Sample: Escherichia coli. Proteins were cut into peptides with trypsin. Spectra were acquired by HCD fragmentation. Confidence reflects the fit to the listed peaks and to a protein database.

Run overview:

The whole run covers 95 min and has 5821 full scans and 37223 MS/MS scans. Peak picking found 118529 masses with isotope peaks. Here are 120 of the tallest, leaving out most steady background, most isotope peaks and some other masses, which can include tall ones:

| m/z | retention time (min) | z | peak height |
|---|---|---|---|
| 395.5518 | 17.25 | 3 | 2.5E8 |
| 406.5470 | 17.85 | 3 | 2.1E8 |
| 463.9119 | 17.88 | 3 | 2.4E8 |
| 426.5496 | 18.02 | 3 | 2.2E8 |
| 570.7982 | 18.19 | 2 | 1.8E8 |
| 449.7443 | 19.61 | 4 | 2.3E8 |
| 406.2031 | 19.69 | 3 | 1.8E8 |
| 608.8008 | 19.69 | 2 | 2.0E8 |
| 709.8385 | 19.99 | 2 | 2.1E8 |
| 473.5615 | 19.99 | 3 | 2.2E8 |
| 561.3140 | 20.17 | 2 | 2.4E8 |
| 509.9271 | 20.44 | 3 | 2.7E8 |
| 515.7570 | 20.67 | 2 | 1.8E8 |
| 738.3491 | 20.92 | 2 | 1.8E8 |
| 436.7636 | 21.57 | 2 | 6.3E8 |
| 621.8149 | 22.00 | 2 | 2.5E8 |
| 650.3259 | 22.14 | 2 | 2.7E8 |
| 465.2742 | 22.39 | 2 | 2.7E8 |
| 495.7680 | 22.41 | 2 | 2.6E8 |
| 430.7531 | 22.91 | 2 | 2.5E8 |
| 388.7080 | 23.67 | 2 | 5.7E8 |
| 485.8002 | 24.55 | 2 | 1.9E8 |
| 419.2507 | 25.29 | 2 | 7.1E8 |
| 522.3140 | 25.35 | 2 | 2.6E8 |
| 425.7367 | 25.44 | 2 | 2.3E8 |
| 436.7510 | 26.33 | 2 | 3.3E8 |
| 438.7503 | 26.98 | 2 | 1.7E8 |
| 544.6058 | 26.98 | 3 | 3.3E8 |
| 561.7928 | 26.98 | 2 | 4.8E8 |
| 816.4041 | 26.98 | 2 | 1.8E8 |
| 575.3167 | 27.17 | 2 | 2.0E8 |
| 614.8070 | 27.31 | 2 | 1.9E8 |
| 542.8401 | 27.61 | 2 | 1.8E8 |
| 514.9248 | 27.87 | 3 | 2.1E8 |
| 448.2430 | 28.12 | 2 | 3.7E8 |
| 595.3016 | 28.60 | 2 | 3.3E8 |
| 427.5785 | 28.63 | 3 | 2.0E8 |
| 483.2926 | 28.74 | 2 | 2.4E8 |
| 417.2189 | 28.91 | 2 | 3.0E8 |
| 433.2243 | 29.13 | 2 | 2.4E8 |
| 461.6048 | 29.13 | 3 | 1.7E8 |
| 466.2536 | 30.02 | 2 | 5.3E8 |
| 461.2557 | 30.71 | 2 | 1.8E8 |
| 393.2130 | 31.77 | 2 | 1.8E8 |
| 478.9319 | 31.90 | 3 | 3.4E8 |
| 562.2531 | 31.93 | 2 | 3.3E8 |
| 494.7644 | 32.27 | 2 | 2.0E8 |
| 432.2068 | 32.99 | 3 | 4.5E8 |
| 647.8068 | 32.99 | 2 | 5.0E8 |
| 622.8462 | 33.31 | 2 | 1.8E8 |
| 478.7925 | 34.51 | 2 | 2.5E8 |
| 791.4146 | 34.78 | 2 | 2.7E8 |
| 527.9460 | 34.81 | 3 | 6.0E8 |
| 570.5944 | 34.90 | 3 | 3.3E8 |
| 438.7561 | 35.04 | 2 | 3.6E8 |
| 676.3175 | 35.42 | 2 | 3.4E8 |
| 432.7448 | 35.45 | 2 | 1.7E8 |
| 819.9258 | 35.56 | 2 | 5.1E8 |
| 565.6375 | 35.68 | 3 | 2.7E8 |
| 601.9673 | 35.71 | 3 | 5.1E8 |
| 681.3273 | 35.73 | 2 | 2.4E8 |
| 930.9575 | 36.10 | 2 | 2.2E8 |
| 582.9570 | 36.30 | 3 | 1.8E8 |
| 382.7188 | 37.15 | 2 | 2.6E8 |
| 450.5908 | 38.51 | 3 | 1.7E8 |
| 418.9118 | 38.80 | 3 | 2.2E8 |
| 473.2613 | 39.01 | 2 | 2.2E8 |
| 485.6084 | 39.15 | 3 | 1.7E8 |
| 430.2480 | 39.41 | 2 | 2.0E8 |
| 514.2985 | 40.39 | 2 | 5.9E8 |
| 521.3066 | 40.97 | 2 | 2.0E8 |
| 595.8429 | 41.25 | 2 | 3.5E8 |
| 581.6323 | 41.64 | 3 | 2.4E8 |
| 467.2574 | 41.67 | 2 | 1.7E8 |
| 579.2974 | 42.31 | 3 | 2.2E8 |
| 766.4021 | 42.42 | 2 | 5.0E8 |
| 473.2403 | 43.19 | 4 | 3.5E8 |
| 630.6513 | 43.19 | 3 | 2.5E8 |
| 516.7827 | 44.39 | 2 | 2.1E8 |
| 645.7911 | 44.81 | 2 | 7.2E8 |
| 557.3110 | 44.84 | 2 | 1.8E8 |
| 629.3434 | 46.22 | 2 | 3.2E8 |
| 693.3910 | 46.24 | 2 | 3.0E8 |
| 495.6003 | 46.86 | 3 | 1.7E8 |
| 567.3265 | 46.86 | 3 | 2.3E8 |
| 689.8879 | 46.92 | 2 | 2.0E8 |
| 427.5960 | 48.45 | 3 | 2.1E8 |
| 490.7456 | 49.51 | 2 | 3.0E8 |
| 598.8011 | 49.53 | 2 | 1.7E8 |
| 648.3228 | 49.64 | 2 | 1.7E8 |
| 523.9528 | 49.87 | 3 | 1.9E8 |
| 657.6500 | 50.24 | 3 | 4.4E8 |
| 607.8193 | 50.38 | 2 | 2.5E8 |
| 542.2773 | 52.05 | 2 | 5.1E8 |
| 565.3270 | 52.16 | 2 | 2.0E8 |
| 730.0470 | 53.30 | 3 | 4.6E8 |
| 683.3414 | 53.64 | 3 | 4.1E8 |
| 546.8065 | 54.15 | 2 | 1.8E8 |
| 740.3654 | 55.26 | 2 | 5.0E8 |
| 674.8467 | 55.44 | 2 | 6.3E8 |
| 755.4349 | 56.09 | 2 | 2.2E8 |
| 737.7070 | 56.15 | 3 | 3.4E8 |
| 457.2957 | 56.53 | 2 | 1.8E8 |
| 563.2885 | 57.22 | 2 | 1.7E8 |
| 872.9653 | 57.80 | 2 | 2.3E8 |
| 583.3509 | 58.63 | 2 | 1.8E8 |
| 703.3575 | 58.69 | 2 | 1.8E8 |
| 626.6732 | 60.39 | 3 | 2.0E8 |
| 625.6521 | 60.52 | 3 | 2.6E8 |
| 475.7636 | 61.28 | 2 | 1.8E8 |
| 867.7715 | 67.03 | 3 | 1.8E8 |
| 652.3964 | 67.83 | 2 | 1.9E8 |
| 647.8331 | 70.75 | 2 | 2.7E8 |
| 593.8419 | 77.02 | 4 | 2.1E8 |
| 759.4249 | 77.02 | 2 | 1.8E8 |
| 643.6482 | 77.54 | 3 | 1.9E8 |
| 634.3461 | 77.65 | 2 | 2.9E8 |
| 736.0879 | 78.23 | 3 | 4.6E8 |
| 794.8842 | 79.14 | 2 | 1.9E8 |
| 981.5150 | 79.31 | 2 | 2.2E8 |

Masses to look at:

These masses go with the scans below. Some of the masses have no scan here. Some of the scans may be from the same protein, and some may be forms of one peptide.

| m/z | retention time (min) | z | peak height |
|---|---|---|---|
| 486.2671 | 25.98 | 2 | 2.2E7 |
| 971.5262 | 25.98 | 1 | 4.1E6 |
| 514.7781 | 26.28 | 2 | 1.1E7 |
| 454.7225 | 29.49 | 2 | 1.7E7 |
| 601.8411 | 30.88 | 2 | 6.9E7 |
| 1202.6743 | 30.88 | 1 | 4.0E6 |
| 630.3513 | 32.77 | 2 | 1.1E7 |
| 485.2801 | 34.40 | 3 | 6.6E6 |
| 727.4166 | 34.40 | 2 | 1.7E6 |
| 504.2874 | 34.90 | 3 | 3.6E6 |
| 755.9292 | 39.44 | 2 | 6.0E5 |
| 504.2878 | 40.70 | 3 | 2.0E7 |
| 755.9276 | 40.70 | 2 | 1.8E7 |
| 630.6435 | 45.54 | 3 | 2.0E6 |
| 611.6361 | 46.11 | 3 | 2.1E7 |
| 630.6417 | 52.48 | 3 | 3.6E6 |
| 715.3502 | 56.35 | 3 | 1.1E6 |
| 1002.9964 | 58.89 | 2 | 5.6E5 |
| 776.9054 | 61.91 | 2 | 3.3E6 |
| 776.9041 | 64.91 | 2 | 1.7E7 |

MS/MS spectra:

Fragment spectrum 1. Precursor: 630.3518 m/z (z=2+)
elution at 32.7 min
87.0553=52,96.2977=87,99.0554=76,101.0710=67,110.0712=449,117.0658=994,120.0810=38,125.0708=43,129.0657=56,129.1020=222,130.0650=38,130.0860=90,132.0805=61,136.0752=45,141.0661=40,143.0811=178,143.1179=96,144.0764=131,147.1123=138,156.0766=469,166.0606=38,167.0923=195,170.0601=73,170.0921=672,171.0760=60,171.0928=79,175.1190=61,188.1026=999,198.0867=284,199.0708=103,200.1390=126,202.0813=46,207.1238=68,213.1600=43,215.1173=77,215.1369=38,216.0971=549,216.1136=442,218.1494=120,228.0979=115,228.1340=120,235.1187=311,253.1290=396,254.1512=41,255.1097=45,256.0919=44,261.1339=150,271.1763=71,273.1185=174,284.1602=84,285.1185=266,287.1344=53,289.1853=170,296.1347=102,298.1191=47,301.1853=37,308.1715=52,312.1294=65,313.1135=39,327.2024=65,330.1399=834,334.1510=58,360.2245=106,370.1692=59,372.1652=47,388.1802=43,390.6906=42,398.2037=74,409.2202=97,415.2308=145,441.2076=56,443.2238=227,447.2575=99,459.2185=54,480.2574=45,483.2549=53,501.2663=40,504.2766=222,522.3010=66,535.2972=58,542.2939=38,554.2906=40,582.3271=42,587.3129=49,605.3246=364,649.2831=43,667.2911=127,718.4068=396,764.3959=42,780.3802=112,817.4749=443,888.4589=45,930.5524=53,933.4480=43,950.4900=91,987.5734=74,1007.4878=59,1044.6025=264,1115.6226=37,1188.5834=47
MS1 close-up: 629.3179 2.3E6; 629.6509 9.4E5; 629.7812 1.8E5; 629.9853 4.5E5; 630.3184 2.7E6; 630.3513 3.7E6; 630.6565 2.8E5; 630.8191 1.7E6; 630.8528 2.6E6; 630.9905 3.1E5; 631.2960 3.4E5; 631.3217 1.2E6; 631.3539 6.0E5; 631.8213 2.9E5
Best hit: [+57.0215]-SAGGIVLTGSAAAK
Probability: 0.65
Fragment matches:
147.1123 → y1
218.1494 → y2
289.1853 → y3
360.2245 → y4
447.2575 → y5
504.2766 → y6
605.3246 → y7
718.4068 → y8
817.4749 → y9
930.5524 → y10
987.5734 → y11
1044.6025 → y12
216.0971 → b2
273.1185 → b3
330.1399 → b4
443.2238 → b5
542.2939 → b6
129.1020 → y1-H2O
130.0860 → y1-NH3
200.1390 → y2-H2O
271.1763 → y3-H2O
587.3129 → y7-H2O
198.0867 → b2-H2O
255.1097 → b3-H2O
312.1294 → b4-H2O
117.0658 → a1
188.1026 → a2
415.2308 → a5
101.0710 → internal-AG-CO
129.0657 → internal-AG
143.0811 → internal-AA
213.1600 → internal-IV
215.1369 → internal-LT
228.1340 → internal-GGI
287.1344 → internal-GSAA
327.2024 → internal-GGIV

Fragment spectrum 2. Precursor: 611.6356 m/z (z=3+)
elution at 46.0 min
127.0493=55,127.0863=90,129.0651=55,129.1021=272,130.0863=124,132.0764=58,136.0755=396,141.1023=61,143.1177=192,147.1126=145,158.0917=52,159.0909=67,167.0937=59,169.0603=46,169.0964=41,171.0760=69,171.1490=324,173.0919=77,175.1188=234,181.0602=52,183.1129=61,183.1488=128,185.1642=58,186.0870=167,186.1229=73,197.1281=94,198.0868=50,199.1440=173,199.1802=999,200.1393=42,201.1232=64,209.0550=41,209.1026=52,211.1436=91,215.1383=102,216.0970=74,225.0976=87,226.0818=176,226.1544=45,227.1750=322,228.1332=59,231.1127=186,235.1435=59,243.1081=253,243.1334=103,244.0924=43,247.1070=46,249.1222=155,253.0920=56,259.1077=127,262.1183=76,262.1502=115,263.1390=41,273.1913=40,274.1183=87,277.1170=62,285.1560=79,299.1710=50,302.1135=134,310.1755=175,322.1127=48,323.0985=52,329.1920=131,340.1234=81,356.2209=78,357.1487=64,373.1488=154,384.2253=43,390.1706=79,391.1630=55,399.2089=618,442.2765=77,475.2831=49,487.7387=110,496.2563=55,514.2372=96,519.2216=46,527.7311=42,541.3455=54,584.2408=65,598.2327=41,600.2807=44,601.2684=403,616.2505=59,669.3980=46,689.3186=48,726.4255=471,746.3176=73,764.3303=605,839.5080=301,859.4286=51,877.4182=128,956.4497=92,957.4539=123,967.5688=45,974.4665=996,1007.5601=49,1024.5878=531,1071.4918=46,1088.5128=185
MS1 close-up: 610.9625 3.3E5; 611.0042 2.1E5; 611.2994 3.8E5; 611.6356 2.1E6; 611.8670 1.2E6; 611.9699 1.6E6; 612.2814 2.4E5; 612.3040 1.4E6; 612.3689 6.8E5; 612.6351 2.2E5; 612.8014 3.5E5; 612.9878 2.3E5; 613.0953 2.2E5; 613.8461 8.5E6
Best hit: IIEFNQNPLYSDHSR
Probability: 0.99
Fragment matches:
175.1188 → y1
262.1502 → y2
399.2089 → y3
514.2372 → y4
601.2684 → y5
764.3303 → y6
877.4182 → y7
974.4665 → y8
487.7387 → y8^2+
1088.5128 → y9
227.1750 → b2
356.2209 → b3
859.4286 → b7
158.0917 → y1-NH3
584.2408 → y5-NH3
746.3176 → y6-H2O
956.4497 → y8-H2O
1071.4918 → y9-NH3
600.2807 → y10-NH3^2+
199.1802 → a2
183.1488 → internal-PL-CO
211.1436 → internal-PL
215.1383 → internal-IE-CO
225.0976 → internal-HS
243.1081 → internal-NQ
243.1334 → internal-IE
249.1222 → internal-EF-CO
253.0920 → internal-DH
259.1077 → internal-EF-H2O
262.1183 → internal-FN
277.1170 → internal-EF
322.1127 → internal-SDH-H2O
340.1234 → internal-SDH
357.1487 → internal-NQN
373.1488 → internal-EFN-H2O
391.1630 → internal-EFN
519.2216 → internal-EFNQ
136.0755 → immonium Y
Likely also present: VVGQLGQVLGPR (2+), giving b2 199.1440, y3 329.1920, b4 384.2253, y4 442.2765, y5 541.3455, y7 726.4255, y8 839.5080, y9 967.5688, y10 1024.5878

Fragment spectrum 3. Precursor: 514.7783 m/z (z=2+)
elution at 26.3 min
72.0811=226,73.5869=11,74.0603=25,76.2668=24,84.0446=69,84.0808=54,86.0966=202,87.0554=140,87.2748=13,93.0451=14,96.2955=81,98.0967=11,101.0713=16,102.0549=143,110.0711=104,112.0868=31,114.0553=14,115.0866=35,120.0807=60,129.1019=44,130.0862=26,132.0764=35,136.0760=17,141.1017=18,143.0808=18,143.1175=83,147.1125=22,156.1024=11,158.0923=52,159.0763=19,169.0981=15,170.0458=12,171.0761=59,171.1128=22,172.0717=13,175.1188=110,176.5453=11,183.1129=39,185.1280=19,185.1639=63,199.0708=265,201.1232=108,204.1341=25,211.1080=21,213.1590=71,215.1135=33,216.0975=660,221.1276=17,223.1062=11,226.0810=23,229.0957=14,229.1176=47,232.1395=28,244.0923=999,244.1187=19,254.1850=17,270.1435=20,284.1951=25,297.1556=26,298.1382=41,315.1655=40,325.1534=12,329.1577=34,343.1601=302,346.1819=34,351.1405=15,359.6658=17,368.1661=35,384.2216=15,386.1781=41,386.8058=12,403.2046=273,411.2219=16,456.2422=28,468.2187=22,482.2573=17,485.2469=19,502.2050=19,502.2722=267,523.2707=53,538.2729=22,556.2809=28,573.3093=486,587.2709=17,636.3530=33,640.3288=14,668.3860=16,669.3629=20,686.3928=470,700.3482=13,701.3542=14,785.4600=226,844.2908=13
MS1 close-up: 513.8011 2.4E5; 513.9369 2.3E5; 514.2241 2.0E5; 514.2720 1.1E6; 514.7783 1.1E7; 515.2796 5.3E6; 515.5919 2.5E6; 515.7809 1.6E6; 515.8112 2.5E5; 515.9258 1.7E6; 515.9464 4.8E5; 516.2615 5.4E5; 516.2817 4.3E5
Best hit: [+57.0215]-GEVLAVGNGR
Probability: 0.70
Fragment matches:
175.1188 → y1
232.1395 → y2
346.1819 → y3
403.2046 → y4
502.2722 → y5
573.3093 → y6
686.3928 → y7
785.4600 → y8
244.0923 → b2
343.1601 → b3
456.2422 → b4
158.0923 → y1-NH3
215.1135 → y2-NH3
329.1577 → y3-NH3
386.1781 → y4-NH3
485.2469 → y5-NH3
556.2809 → y6-NH3
669.3629 → y7-NH3
226.0810 → b2-H2O
325.1534 → b3-H2O
87.0554 → a1
216.0975 → a2
315.1655 → a3
143.1175 → internal-AV-CO
171.1128 → internal-AV
172.0717 → internal-GN
185.1280 → internal-LA
185.1639 → internal-VL-CO
201.1232 → internal-EV-CO
211.1080 → internal-EV-H2O
213.1590 → internal-VL
229.1176 → internal-EV
284.1951 → internal-VLA
72.0811 → immonium V
84.0446 → immonium E-H2O
86.0966 → immonium L/I
102.0549 → immonium E
112.0868 → immonium R-NH3

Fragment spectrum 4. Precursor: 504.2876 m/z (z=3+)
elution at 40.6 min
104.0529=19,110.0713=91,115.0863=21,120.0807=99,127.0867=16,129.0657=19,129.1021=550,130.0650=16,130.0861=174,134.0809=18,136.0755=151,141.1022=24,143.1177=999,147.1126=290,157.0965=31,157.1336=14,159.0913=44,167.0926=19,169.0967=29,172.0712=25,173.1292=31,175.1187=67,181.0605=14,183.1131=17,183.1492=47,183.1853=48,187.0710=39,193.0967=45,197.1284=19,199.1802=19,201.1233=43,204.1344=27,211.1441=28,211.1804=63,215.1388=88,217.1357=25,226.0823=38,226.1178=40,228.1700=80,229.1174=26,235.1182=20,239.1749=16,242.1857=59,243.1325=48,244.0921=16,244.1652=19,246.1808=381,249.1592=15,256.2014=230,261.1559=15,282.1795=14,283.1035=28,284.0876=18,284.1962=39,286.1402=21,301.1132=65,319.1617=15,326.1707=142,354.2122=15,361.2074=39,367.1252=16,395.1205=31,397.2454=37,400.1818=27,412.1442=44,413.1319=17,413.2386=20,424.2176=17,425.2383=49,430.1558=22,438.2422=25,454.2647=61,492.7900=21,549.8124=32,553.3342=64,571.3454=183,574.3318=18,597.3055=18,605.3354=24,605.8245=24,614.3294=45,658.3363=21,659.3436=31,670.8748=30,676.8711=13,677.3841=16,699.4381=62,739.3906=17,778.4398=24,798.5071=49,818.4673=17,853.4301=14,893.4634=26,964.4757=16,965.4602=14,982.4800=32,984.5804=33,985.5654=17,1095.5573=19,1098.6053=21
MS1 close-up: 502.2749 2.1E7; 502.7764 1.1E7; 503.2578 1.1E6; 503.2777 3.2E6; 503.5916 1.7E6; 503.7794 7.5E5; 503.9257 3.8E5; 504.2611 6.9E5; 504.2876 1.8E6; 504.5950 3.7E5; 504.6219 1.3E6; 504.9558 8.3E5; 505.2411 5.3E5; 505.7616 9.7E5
Best hit: [+57.0215]-ILENGEVKPLDVK
Probability: 0.90
Fragment matches:
147.1126 → y1
246.1808 → y2
361.2074 → y3
571.3454 → y5
699.4381 → y6
798.5071 → y7
984.5804 → y9
492.7900 → y9^2+
1098.6053 → y10
549.8124 → y10^2+
614.3294 → y11^2+
670.8748 → y12^2+
284.1962 → b2
413.2386 → b3
129.1021 → y1-H2O
130.0861 → y1-NH3
228.1700 → y2-H2O
553.3342 → y5-H2O
605.8245 → y11-NH3^2+
143.1177 → a1
256.2014 → a2
172.0712 → internal-NG
183.1492 → internal-PL-CO
187.0710 → internal-GE
201.1233 → internal-EV-CO
211.1441 → internal-PL
215.1388 → internal-LE-CO
226.0823 → internal-EN-H2O
229.1174 → internal-EV
243.1325 → internal-LE
244.0921 → internal-EN
283.1035 → internal-ENG-H2O
286.1402 → internal-GEV
301.1132 → internal-ENG
326.1707 → internal-PLD
400.1818 → internal-NGEV
425.2383 → internal-PLDV
430.1558 → internal-ENGE
454.2647 → internal-EVKP

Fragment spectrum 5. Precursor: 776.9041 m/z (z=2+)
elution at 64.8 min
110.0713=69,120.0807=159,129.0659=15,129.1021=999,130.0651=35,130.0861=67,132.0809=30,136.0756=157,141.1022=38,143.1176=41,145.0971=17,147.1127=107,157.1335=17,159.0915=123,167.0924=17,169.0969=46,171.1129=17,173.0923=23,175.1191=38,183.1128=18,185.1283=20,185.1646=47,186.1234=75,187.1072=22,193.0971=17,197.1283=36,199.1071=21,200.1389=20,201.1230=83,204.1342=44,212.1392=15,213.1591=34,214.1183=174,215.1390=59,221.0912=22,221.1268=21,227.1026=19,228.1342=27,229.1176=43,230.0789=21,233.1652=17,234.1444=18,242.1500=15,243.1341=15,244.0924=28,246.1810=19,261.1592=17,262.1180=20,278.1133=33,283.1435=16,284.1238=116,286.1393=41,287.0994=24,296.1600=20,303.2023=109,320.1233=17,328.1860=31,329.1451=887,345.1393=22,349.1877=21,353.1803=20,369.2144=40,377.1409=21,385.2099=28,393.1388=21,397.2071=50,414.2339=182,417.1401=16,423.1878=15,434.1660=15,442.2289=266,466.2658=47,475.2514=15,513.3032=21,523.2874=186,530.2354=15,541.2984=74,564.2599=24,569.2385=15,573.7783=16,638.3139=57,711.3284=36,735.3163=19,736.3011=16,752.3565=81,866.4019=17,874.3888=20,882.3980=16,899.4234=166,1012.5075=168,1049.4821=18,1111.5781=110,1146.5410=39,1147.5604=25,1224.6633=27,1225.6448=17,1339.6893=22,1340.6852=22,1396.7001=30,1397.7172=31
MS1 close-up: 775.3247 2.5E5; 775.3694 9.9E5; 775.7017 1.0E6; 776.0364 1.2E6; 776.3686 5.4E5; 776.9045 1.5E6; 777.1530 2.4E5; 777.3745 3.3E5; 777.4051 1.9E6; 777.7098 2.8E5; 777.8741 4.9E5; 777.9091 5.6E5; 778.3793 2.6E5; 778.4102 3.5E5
Best hit: [+57.0215]-VGDIVIFNDGYGVK
Probability: 0.90
Fragment matches:
147.1127 → y1
246.1810 → y2
303.2023 → y3
466.2658 → y4
523.2874 → y5
638.3139 → y6
752.3565 → y7
899.4234 → y8
1012.5075 → y9
1111.5781 → y10
1224.6633 → y11
1339.6893 → y12
1396.7001 → y13
214.1183 → b2
329.1451 → b3
442.2289 → b4
541.2984 → b5
130.0861 → y1-NH3
882.3980 → y8-NH3
129.1021 → a1
186.1234 → a2
414.2339 → a4
513.3032 → a5
185.1646 → internal-IV-CO
193.0971 → internal-GY-CO
201.1230 → internal-DI-CO
213.1591 → internal-IV
221.0912 → internal-GY
229.1176 → internal-DI
230.0789 → internal-ND
233.1652 → internal-IF-CO
261.1592 → internal-IF
262.1180 → internal-FN
278.1133 → internal-GYG
286.1393 → internal-GDI
287.0994 → internal-NDG
328.1860 → internal-DIV
385.2099 → internal-GDIV
393.1388 → internal-DGYG
434.1660 → internal-FNDG
120.0807 → immonium F
136.0756 → immonium Y
1340.6852 → y12 iso1

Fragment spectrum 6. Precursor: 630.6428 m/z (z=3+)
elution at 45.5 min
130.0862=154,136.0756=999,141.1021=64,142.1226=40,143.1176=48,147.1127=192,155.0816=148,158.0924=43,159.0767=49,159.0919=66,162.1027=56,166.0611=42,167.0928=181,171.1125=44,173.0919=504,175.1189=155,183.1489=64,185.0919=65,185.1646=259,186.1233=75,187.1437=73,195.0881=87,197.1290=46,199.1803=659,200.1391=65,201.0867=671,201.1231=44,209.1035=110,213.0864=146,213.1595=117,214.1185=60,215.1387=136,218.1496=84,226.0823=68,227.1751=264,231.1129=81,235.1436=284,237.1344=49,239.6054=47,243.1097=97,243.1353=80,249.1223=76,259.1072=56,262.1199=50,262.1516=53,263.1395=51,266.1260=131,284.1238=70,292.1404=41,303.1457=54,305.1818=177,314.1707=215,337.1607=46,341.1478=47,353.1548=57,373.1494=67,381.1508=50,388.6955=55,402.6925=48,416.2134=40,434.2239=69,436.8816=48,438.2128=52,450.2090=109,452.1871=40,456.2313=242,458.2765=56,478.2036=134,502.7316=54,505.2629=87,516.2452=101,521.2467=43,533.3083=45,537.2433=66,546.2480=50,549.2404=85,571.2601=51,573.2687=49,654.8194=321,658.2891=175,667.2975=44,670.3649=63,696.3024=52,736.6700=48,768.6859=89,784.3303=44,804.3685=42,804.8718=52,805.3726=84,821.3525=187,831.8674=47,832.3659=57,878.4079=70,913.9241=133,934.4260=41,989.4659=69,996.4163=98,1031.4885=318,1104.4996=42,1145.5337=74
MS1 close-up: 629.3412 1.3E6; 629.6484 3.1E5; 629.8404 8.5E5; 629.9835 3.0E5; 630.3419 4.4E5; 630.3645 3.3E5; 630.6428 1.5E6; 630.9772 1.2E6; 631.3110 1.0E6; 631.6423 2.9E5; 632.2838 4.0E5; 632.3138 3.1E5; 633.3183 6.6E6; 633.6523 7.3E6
Compared with scan 2, this peptide measures about 57.02 Da heavier. The peaks in common include that scan's b2, y1 and y2. Moved by the same mass: that scan's y3 to 456.2313, y4 to 571.2601, y5 to 658.2891, y6 to 821.3525, y8 to 1031.4885.
Best hit: IIEFNQNPLYSDH[+57.0215]SR
Probability: 0.90
Fragment matches:
175.1189 → y1
262.1516 → y2
456.2313 → y3
571.2601 → y4
658.2891 → y5
821.3525 → y6
1031.4885 → y8
516.2452 → y8^2+
1145.5337 → y9
573.2687 → y9^2+
227.1751 → b2
158.0924 → y1-NH3
199.1803 → a2
136.0756 → immonium Y

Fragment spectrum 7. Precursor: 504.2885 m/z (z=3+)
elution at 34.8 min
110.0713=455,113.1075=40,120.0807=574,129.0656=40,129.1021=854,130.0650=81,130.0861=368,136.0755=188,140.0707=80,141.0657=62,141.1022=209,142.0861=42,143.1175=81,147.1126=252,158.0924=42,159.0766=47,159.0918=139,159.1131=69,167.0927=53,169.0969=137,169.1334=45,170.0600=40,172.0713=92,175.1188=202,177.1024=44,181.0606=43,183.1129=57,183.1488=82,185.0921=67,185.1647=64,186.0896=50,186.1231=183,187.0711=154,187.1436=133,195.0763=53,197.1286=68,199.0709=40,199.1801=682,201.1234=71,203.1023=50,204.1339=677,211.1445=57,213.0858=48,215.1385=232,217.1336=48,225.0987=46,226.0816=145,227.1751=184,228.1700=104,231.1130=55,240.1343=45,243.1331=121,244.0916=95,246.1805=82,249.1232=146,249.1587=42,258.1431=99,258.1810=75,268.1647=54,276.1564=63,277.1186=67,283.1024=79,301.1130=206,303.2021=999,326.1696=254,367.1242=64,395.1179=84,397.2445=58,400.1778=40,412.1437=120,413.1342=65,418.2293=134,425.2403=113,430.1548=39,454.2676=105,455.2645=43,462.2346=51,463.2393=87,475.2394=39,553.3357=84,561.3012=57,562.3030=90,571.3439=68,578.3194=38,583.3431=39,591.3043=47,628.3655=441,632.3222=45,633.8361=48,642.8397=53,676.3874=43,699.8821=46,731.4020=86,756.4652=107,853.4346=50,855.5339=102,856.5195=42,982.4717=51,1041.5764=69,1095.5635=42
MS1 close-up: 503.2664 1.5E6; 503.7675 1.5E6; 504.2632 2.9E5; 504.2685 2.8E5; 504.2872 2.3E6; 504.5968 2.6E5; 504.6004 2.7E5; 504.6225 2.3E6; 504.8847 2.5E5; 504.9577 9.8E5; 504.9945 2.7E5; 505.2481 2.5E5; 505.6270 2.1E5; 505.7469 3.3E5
Best hit: ILENGEVKPLD[+57.0215]VK
Probability: 0.70
Fragment matches:
147.1126 → y1
246.1805 → y2
418.2293 → y3
628.3655 → y5
756.4652 → y6
855.5339 → y7
578.3194 → y10^2+
642.8397 → y11^2+
227.1751 → b2
129.1021 → y1-H2O
130.0861 → y1-NH3
228.1700 → y2-H2O
633.8361 → y11-H2O^2+
199.1801 → a2
283.1024 → internal-ENG-H2O
301.1130 → internal-ENG
430.1548 → internal-ENGE
454.2676 → internal-EVKP

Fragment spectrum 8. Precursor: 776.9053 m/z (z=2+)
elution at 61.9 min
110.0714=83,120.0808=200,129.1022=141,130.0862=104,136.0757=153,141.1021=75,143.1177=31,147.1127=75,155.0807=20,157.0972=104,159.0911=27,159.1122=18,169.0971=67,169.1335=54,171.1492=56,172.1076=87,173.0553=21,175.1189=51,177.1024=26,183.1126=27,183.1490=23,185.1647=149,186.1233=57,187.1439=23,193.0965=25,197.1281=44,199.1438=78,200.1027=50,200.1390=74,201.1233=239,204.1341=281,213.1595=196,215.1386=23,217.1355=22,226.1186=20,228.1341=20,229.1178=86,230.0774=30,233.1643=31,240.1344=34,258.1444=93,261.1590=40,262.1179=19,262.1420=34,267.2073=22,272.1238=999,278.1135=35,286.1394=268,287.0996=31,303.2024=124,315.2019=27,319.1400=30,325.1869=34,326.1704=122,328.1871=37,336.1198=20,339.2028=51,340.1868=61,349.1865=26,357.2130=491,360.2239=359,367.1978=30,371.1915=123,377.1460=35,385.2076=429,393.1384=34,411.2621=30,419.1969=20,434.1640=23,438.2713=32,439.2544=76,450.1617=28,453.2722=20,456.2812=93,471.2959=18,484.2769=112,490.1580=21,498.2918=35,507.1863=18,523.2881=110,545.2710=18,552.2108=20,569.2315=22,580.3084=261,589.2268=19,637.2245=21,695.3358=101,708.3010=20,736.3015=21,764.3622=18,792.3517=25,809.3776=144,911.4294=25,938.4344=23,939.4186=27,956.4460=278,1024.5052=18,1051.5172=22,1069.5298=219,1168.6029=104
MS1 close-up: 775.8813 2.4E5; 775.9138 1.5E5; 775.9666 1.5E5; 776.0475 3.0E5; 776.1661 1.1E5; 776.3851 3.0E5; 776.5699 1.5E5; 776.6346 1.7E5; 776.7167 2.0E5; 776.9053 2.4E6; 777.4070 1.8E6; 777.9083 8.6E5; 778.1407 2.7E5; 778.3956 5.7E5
Best hit: unidentified

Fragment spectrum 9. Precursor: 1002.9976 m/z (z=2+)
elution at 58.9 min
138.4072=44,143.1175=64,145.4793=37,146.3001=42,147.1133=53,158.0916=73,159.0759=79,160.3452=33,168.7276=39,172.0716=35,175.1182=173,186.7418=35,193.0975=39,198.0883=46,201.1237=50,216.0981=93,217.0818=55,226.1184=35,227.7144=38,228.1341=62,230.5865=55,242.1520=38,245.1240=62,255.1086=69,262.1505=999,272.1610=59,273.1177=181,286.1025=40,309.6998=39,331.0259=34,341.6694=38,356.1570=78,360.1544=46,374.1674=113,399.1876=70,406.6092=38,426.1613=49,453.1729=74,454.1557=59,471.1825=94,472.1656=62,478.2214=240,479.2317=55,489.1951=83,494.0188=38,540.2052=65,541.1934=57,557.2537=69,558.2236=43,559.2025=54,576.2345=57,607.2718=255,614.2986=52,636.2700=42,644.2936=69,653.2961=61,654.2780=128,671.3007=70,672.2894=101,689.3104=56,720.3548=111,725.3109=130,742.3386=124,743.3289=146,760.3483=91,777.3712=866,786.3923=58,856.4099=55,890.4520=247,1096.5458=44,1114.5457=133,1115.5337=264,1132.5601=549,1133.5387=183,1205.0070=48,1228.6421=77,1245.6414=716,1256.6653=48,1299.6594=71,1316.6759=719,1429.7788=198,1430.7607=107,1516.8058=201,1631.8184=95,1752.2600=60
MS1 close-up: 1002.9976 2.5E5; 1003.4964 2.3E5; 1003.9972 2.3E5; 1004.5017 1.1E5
Best hit: TGNTDSLALQNIGLETDSR
Probability: 0.99
Fragment matches:
175.1182 → y1
262.1505 → y2
478.2214 → y4
607.2718 → y5
720.3548 → y6
777.3712 → y7
890.4520 → y8
1132.5601 → y10
1245.6414 → y11
1316.6759 → y12
1429.7788 → y13
1516.8058 → y14
1631.8184 → y15
159.0759 → b2
273.1177 → b3
374.1674 → b4
489.1951 → b5
576.2345 → b6
689.3104 → b7
760.3483 → b8
1115.5337 → b11
158.0916 → y1-NH3
360.1544 → y3-NH3
1114.5457 → y10-H2O
1299.6594 → y12-NH3
255.1086 → b3-H2O
356.1570 → b4-H2O
471.1825 → b5-H2O
472.1656 → b5-NH3
558.2236 → b6-H2O
559.2025 → b6-NH3
671.3007 → b7-H2O
672.2894 → b7-NH3
742.3386 → b8-H2O
743.3289 → b8-NH3
856.4099 → b9-NH3
245.1240 → a3
172.0716 → internal-GN
198.0883 → internal-NT-H2O
201.1237 → internal-SL
216.0981 → internal-NT
217.0818 → internal-TD
228.1341 → internal-NI
242.1520 → internal-LQ
272.1610 → internal-SLA

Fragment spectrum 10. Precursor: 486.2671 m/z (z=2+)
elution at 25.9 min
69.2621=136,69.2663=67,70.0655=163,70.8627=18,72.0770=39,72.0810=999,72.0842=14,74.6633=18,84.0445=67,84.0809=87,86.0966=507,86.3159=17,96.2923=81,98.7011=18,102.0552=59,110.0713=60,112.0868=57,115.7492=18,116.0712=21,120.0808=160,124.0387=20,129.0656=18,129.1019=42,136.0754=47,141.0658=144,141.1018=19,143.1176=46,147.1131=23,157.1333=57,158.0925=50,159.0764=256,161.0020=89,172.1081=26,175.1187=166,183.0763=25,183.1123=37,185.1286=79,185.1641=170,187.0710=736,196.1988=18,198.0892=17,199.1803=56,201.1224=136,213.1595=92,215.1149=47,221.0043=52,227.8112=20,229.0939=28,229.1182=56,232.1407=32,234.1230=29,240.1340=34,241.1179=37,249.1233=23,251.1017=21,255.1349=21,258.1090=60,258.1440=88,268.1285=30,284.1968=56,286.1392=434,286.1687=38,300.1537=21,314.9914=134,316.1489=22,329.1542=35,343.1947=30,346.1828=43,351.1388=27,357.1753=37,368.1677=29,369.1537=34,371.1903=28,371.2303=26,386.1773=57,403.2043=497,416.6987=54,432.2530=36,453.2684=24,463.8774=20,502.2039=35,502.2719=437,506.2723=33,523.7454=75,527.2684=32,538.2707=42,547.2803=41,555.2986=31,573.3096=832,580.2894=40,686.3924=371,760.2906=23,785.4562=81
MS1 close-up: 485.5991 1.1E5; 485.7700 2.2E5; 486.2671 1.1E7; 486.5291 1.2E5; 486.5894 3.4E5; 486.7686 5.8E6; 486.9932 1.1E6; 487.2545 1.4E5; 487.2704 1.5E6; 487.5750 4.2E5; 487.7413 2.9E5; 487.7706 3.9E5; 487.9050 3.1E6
Best hit: GEVLAVGNGR
Probability: 0.99
Fragment matches:
175.1187 → y1
232.1407 → y2
346.1828 → y3
403.2043 → y4
502.2719 → y5
573.3096 → y6
686.3924 → y7
785.4562 → y8
187.0710 → b2
286.1392 → b3
158.0925 → y1-NH3
215.1149 → y2-NH3
329.1542 → y3-NH3
386.1773 → y4-NH3
268.1285 → b3-H2O
159.0764 → a2
258.1440 → a3
157.1333 → internal-LA-CO
185.1286 → internal-LA
185.1641 → internal-VL-CO
201.1224 → internal-EV-CO
213.1595 → internal-VL
229.0939 → internal-GNG
229.1182 → internal-EV
284.1968 → internal-VLA
72.0810 → immonium V
84.0445 → immonium E-H2O
86.0966 → immonium L/I
102.0552 → immonium E
112.0868 → immonium R-NH3

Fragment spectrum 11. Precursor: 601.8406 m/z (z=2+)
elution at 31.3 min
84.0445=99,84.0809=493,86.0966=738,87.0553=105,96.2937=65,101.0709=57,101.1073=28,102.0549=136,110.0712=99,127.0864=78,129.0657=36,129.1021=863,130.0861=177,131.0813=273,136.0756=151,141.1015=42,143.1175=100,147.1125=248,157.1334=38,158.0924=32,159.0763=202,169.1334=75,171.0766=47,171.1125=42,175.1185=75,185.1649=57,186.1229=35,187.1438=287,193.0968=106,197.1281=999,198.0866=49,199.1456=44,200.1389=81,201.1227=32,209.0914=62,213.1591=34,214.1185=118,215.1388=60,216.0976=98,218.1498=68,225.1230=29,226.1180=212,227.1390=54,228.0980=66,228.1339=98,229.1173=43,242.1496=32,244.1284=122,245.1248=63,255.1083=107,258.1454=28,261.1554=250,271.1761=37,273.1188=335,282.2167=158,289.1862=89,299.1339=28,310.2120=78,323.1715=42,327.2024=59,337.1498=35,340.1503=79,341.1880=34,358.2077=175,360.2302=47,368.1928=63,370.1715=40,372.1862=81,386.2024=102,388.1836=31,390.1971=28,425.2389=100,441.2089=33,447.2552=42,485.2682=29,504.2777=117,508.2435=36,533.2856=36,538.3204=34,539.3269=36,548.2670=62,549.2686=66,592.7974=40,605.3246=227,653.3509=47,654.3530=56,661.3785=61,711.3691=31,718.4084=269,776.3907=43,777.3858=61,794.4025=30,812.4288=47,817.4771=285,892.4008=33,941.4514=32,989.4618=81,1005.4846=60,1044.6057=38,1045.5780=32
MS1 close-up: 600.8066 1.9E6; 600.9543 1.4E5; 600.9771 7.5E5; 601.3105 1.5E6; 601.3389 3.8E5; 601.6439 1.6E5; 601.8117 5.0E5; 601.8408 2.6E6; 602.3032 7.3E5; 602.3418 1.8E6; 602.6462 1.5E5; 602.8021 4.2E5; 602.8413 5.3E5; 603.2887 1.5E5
Best hit: SAGGIVLTGSAAAK
Probability: 0.99
Fragment matches:
147.1125 → y1
218.1498 → y2
289.1862 → y3
447.2552 → y5
504.2777 → y6
605.3246 → y7
718.4084 → y8
817.4771 → y9
1044.6057 → y12
159.0763 → b2
216.0976 → b3
273.1188 → b4
386.2024 → b5
485.2682 → b6
129.1021 → y1-H2O
130.0861 → y1-NH3
200.1389 → y2-H2O
201.1227 → y2-NH3
271.1761 → y3-H2O
198.0866 → b3-H2O
255.1083 → b4-H2O
368.1928 → b5-H2O
131.0813 → a2
245.1248 → a4
358.2077 → a5
214.1185 → internal-AAA
228.1339 → internal-GGI
327.2024 → internal-GGIV
84.0809 → immonium K-NH3
86.0966 → immonium L/I
101.1073 → immonium K

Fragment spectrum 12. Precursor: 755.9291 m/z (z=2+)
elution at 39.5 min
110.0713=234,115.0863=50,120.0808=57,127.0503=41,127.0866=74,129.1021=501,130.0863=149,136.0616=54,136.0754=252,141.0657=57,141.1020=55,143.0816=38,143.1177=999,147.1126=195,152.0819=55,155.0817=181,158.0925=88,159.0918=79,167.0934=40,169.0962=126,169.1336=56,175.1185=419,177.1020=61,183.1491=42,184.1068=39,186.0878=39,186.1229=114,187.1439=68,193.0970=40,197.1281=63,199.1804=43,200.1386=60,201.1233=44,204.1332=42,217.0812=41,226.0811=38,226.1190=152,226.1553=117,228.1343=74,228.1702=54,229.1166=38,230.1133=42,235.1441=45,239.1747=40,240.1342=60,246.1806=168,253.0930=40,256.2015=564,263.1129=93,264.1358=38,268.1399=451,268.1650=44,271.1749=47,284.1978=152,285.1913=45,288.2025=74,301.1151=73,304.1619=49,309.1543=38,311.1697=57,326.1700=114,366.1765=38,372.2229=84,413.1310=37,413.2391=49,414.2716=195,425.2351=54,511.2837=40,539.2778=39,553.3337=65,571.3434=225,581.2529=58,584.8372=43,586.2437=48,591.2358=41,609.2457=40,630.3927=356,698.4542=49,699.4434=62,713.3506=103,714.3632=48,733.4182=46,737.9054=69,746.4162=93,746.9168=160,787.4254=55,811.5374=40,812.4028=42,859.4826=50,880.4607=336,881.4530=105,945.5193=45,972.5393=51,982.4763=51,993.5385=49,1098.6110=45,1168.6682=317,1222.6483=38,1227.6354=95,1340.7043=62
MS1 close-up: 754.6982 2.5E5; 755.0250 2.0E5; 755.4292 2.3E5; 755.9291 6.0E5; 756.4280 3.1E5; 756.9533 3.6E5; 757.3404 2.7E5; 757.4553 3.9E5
Same neutral mass as scan 4, at another charge. Recurring here: that scan's b2, b3, y1, y2, y5, y6 and y10.
Best hit: [+57.0215]-ILENGEVKPLDVK
Probability: 0.75
Fragment matches:
147.1126 → y1
246.1806 → y2
571.3434 → y5
699.4434 → y6
1098.6110 → y10
1227.6354 → y11
284.1978 → b2
413.2391 → b3
713.3506 → b6
812.4028 → b7
129.1021 → y1-H2O
130.0863 → y1-NH3
228.1702 → y2-H2O
553.3337 → y5-H2O
143.1177 → a1
256.2015 → a2
746.9168 → prec-H2O^2+
301.1151 → internal-ENG
326.1700 → internal-PLD

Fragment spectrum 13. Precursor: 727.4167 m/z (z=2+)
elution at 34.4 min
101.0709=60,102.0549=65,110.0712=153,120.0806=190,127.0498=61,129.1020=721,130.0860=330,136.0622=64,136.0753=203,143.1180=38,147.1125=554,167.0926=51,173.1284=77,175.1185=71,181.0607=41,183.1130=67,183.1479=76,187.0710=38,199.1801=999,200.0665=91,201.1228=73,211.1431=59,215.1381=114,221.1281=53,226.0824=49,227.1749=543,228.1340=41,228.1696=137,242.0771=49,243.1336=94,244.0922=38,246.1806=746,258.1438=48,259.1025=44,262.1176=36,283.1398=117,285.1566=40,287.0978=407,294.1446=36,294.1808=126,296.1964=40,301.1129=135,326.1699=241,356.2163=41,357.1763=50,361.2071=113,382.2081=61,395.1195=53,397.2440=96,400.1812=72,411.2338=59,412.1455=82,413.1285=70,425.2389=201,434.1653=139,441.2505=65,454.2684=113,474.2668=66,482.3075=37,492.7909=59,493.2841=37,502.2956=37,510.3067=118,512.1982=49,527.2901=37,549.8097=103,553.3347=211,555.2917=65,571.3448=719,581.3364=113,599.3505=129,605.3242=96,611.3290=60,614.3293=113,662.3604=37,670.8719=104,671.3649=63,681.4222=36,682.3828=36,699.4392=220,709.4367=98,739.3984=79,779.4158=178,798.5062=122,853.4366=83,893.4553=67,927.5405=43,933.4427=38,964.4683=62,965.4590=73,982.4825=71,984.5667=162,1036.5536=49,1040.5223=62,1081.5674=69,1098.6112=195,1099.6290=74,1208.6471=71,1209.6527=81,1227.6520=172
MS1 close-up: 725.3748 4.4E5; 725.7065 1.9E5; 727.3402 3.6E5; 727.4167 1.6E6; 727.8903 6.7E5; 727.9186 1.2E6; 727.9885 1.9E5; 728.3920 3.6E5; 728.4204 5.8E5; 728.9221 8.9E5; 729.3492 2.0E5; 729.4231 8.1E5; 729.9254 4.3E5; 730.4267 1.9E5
Compared with scan 4, the neutral mass is about 57.02 Da lighter. Shared peaks include scan 4's y6, y7, y9, y9^2+, y10, y10^2+, y11^2+ and y12^2+. Moved by the same mass: scan 4's b2 to 227.1749, b3 to 356.2163.
Best hit: ILENGEVKPLDVK
Probability: 0.99
Fragment matches:
147.1125 → y1
246.1806 → y2
361.2071 → y3
571.3448 → y5
699.4392 → y6
798.5062 → y7
927.5405 → y8
984.5667 → y9
492.7909 → y9^2+
1098.6112 → y10
549.8097 → y10^2+
1227.6520 → y11
614.3293 → y11^2+
670.8719 → y12^2+
227.1749 → b2
356.2163 → b3
1208.6471 → b11
129.1020 → y1-H2O
130.0860 → y1-NH3
228.1696 → y2-H2O
553.3347 → y5-H2O
681.4222 → y6-H2O
1209.6527 → y11-H2O
605.3242 → y11-H2O^2+
662.3604 → y12-NH3^2+
199.1801 → a2
183.1479 → internal-PL-CO
187.0710 → internal-GE
211.1431 → internal-PL
215.1381 → internal-LE-CO
226.0824 → internal-EN-H2O
243.1336 → internal-LE
244.0922 → internal-EN
301.1129 → internal-ENG
326.1699 → internal-PLD
357.1763 → internal-LEN
400.1812 → internal-NGEV
425.2389 → internal-PLDV
454.2684 → internal-EVKP
102.0549 → immonium E

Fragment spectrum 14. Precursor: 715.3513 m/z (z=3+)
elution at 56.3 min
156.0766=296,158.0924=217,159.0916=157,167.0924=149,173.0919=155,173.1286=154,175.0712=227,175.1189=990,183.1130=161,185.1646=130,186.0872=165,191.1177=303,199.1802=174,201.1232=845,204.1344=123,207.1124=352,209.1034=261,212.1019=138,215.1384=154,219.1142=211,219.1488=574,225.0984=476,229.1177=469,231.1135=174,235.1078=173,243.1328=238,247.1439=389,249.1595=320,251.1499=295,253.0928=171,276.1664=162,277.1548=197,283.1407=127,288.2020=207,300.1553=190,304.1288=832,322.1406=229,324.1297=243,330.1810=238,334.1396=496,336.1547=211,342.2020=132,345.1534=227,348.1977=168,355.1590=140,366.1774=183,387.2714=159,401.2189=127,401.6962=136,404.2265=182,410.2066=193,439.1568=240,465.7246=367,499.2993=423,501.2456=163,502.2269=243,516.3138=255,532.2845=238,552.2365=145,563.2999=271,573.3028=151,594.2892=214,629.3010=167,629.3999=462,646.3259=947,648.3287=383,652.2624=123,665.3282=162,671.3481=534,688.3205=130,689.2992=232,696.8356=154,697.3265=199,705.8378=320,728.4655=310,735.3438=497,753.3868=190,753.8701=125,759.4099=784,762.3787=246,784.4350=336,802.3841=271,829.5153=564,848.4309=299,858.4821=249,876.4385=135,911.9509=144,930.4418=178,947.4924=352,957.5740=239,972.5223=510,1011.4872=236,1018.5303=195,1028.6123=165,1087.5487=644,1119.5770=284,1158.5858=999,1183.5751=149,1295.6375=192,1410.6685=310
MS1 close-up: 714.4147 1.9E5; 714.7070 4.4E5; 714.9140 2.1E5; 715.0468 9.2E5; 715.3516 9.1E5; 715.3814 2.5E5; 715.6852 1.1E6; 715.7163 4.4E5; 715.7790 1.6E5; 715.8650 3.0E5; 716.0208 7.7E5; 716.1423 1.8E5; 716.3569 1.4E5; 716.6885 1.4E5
Best hit: SSFADILN[+0.9840]HADNVINQQTR
Probability: 0.99
Fragment matches:
175.1189 → y1
276.1664 → y2
404.2265 → y3
532.2845 → y4
646.3259 → y5
759.4099 → y6
858.4821 → y7
972.5223 → y8
1087.5487 → y9
1158.5858 → y10
1295.6375 → y11
648.3287 → y11^2+
1410.6685 → y12
705.8378 → y12^2+
762.3787 → y13^2+
876.4385 → y15^2+
911.9509 → y16^2+
175.0712 → b2
322.1406 → b3
158.0924 → y1-NH3
629.3010 → y5-NH3
696.8356 → y12-H2O^2+
697.3265 → y12-NH3^2+
753.8701 → y13-NH3^2+
304.1288 → b3-H2O
300.1553 → internal-ADI
324.1297 → internal-N[+0.9840]HA
334.1396 → internal-FAD
342.2020 → internal-DIL
366.1774 → internal-LN[+0.9840]H
439.1568 → internal-N[+0.9840]HAD

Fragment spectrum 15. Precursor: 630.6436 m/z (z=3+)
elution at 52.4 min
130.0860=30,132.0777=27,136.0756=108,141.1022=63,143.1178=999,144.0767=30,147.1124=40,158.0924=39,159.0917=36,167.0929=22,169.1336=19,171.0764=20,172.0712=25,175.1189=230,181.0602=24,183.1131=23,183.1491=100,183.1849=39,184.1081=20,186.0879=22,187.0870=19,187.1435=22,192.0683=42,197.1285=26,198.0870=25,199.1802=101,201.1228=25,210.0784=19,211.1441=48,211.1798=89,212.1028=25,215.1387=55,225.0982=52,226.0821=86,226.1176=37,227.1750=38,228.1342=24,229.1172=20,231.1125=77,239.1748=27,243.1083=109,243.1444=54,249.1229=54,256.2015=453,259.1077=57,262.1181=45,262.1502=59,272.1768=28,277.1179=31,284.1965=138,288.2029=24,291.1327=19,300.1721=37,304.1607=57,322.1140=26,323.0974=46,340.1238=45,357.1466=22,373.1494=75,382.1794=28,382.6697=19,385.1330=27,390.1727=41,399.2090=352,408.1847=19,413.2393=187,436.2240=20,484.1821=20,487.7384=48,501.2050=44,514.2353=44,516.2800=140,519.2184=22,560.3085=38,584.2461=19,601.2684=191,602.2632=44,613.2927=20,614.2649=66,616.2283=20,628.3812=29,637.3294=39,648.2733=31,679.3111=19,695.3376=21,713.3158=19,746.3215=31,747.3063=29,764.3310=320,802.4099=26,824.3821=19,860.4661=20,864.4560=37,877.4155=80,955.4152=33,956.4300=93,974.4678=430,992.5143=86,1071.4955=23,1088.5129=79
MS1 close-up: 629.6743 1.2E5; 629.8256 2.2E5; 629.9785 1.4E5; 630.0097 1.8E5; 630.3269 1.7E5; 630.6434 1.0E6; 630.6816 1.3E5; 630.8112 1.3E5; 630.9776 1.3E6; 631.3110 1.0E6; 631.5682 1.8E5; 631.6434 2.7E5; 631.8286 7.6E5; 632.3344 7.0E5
Compared with scan 2, this peptide measures about 57.02 Da heavier. Shared peaks include scan 2's y3, y4, y5, y6, y7, y8, y8^2+ and y9. Shifted by that mass: scan 2's b2 to 284.1965, b3 to 413.2393.
Best hit: [+57.0215]-IIEFNQNPLYSDHSR
Probability: 0.75
Fragment matches:
175.1189 → y1
262.1502 → y2
399.2090 → y3
514.2353 → y4
601.2684 → y5
764.3310 → y6
382.6697 → y6^2+
877.4155 → y7
974.4678 → y8
487.7384 → y8^2+
1088.5129 → y9
284.1965 → b2
413.2393 → b3
560.3085 → b4
802.4099 → b6
158.0924 → y1-NH3
382.1794 → y3-NH3
584.2461 → y5-NH3
746.3215 → y6-H2O
747.3063 → y6-NH3
143.1178 → a1
256.2015 → a2
183.1491 → internal-PL-CO
184.1081 → internal-NP-CO
211.1441 → internal-PL
212.1028 → internal-NP
225.0982 → internal-HS
243.1083 → internal-NQ
249.1229 → internal-EF-CO
259.1077 → internal-EF-H2O
262.1181 → internal-FN
277.1179 → internal-EF
322.1140 → internal-SDH-H2O
340.1238 → internal-SDH
519.2184 → internal-EFNQ
136.0756 → immonium Y

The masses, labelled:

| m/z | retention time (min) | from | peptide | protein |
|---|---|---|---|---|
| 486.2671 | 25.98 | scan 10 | GEVLAVGNGR | groES |
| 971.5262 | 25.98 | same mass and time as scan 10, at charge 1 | GEVLAVGNGR | groES |
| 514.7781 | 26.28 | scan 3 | [+57.0215]-GEVLAVGNGR (uncertain) | groES, if the peptide is right |
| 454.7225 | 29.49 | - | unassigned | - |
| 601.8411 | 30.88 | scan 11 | SAGGIVLTGSAAAK | groES |
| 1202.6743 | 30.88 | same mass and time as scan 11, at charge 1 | SAGGIVLTGSAAAK | groES |
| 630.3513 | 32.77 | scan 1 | [+57.0215]-SAGGIVLTGSAAAK (uncertain) | groES, if the peptide is right |
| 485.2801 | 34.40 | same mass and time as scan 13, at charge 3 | ILENGEVKPLDVK | groES |
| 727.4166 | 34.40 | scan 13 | ILENGEVKPLDVK | groES |
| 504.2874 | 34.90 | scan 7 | ILENGEVKPLD[+57.0215]VK (uncertain) | groES, if the peptide is right |
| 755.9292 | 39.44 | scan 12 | [+57.0215]-ILENGEVKPLDVK (uncertain) | groES, if the peptide is right |
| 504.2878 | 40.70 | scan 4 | [+57.0215]-ILENGEVKPLDVK | groES |
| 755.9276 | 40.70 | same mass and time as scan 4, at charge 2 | [+57.0215]-ILENGEVKPLDVK | groES |
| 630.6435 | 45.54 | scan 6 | IIEFNQNPLYSDH[+57.0215]SR | sthA |
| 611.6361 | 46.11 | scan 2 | IIEFNQNPLYSDHSR | sthA |
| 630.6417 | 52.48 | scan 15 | [+57.0215]-IIEFNQNPLYSDHSR (uncertain) | sthA, if the peptide is right |
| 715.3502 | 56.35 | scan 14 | SSFADILN[+0.9840]HADNVINQQTR | sthA |
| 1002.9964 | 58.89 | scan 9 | TGNTDSLALQNIGLETDSR | sthA |
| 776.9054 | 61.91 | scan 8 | unassigned | - |
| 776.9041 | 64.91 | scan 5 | [+57.0215]-VGDIVIFNDGYGVK | groES |

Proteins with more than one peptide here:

- Scans 2, 6, 9 and 14: 3 peptides of Soluble pyridine nucleotide transhydrogenase (sthA, Q8X727). These scans cover residues 63-77, 81-99 and 272-290 of its 466 residues. Scan 15 may belong here too.
- Scans 4, 5, 10, 11 and 13: 4 peptides of Co-chaperonin GroES (groES, P0A6G1). These scans cover residues 21-34 and 38-74 of its 97 residues. Scans 1, 3, 7 and 12 may belong here too.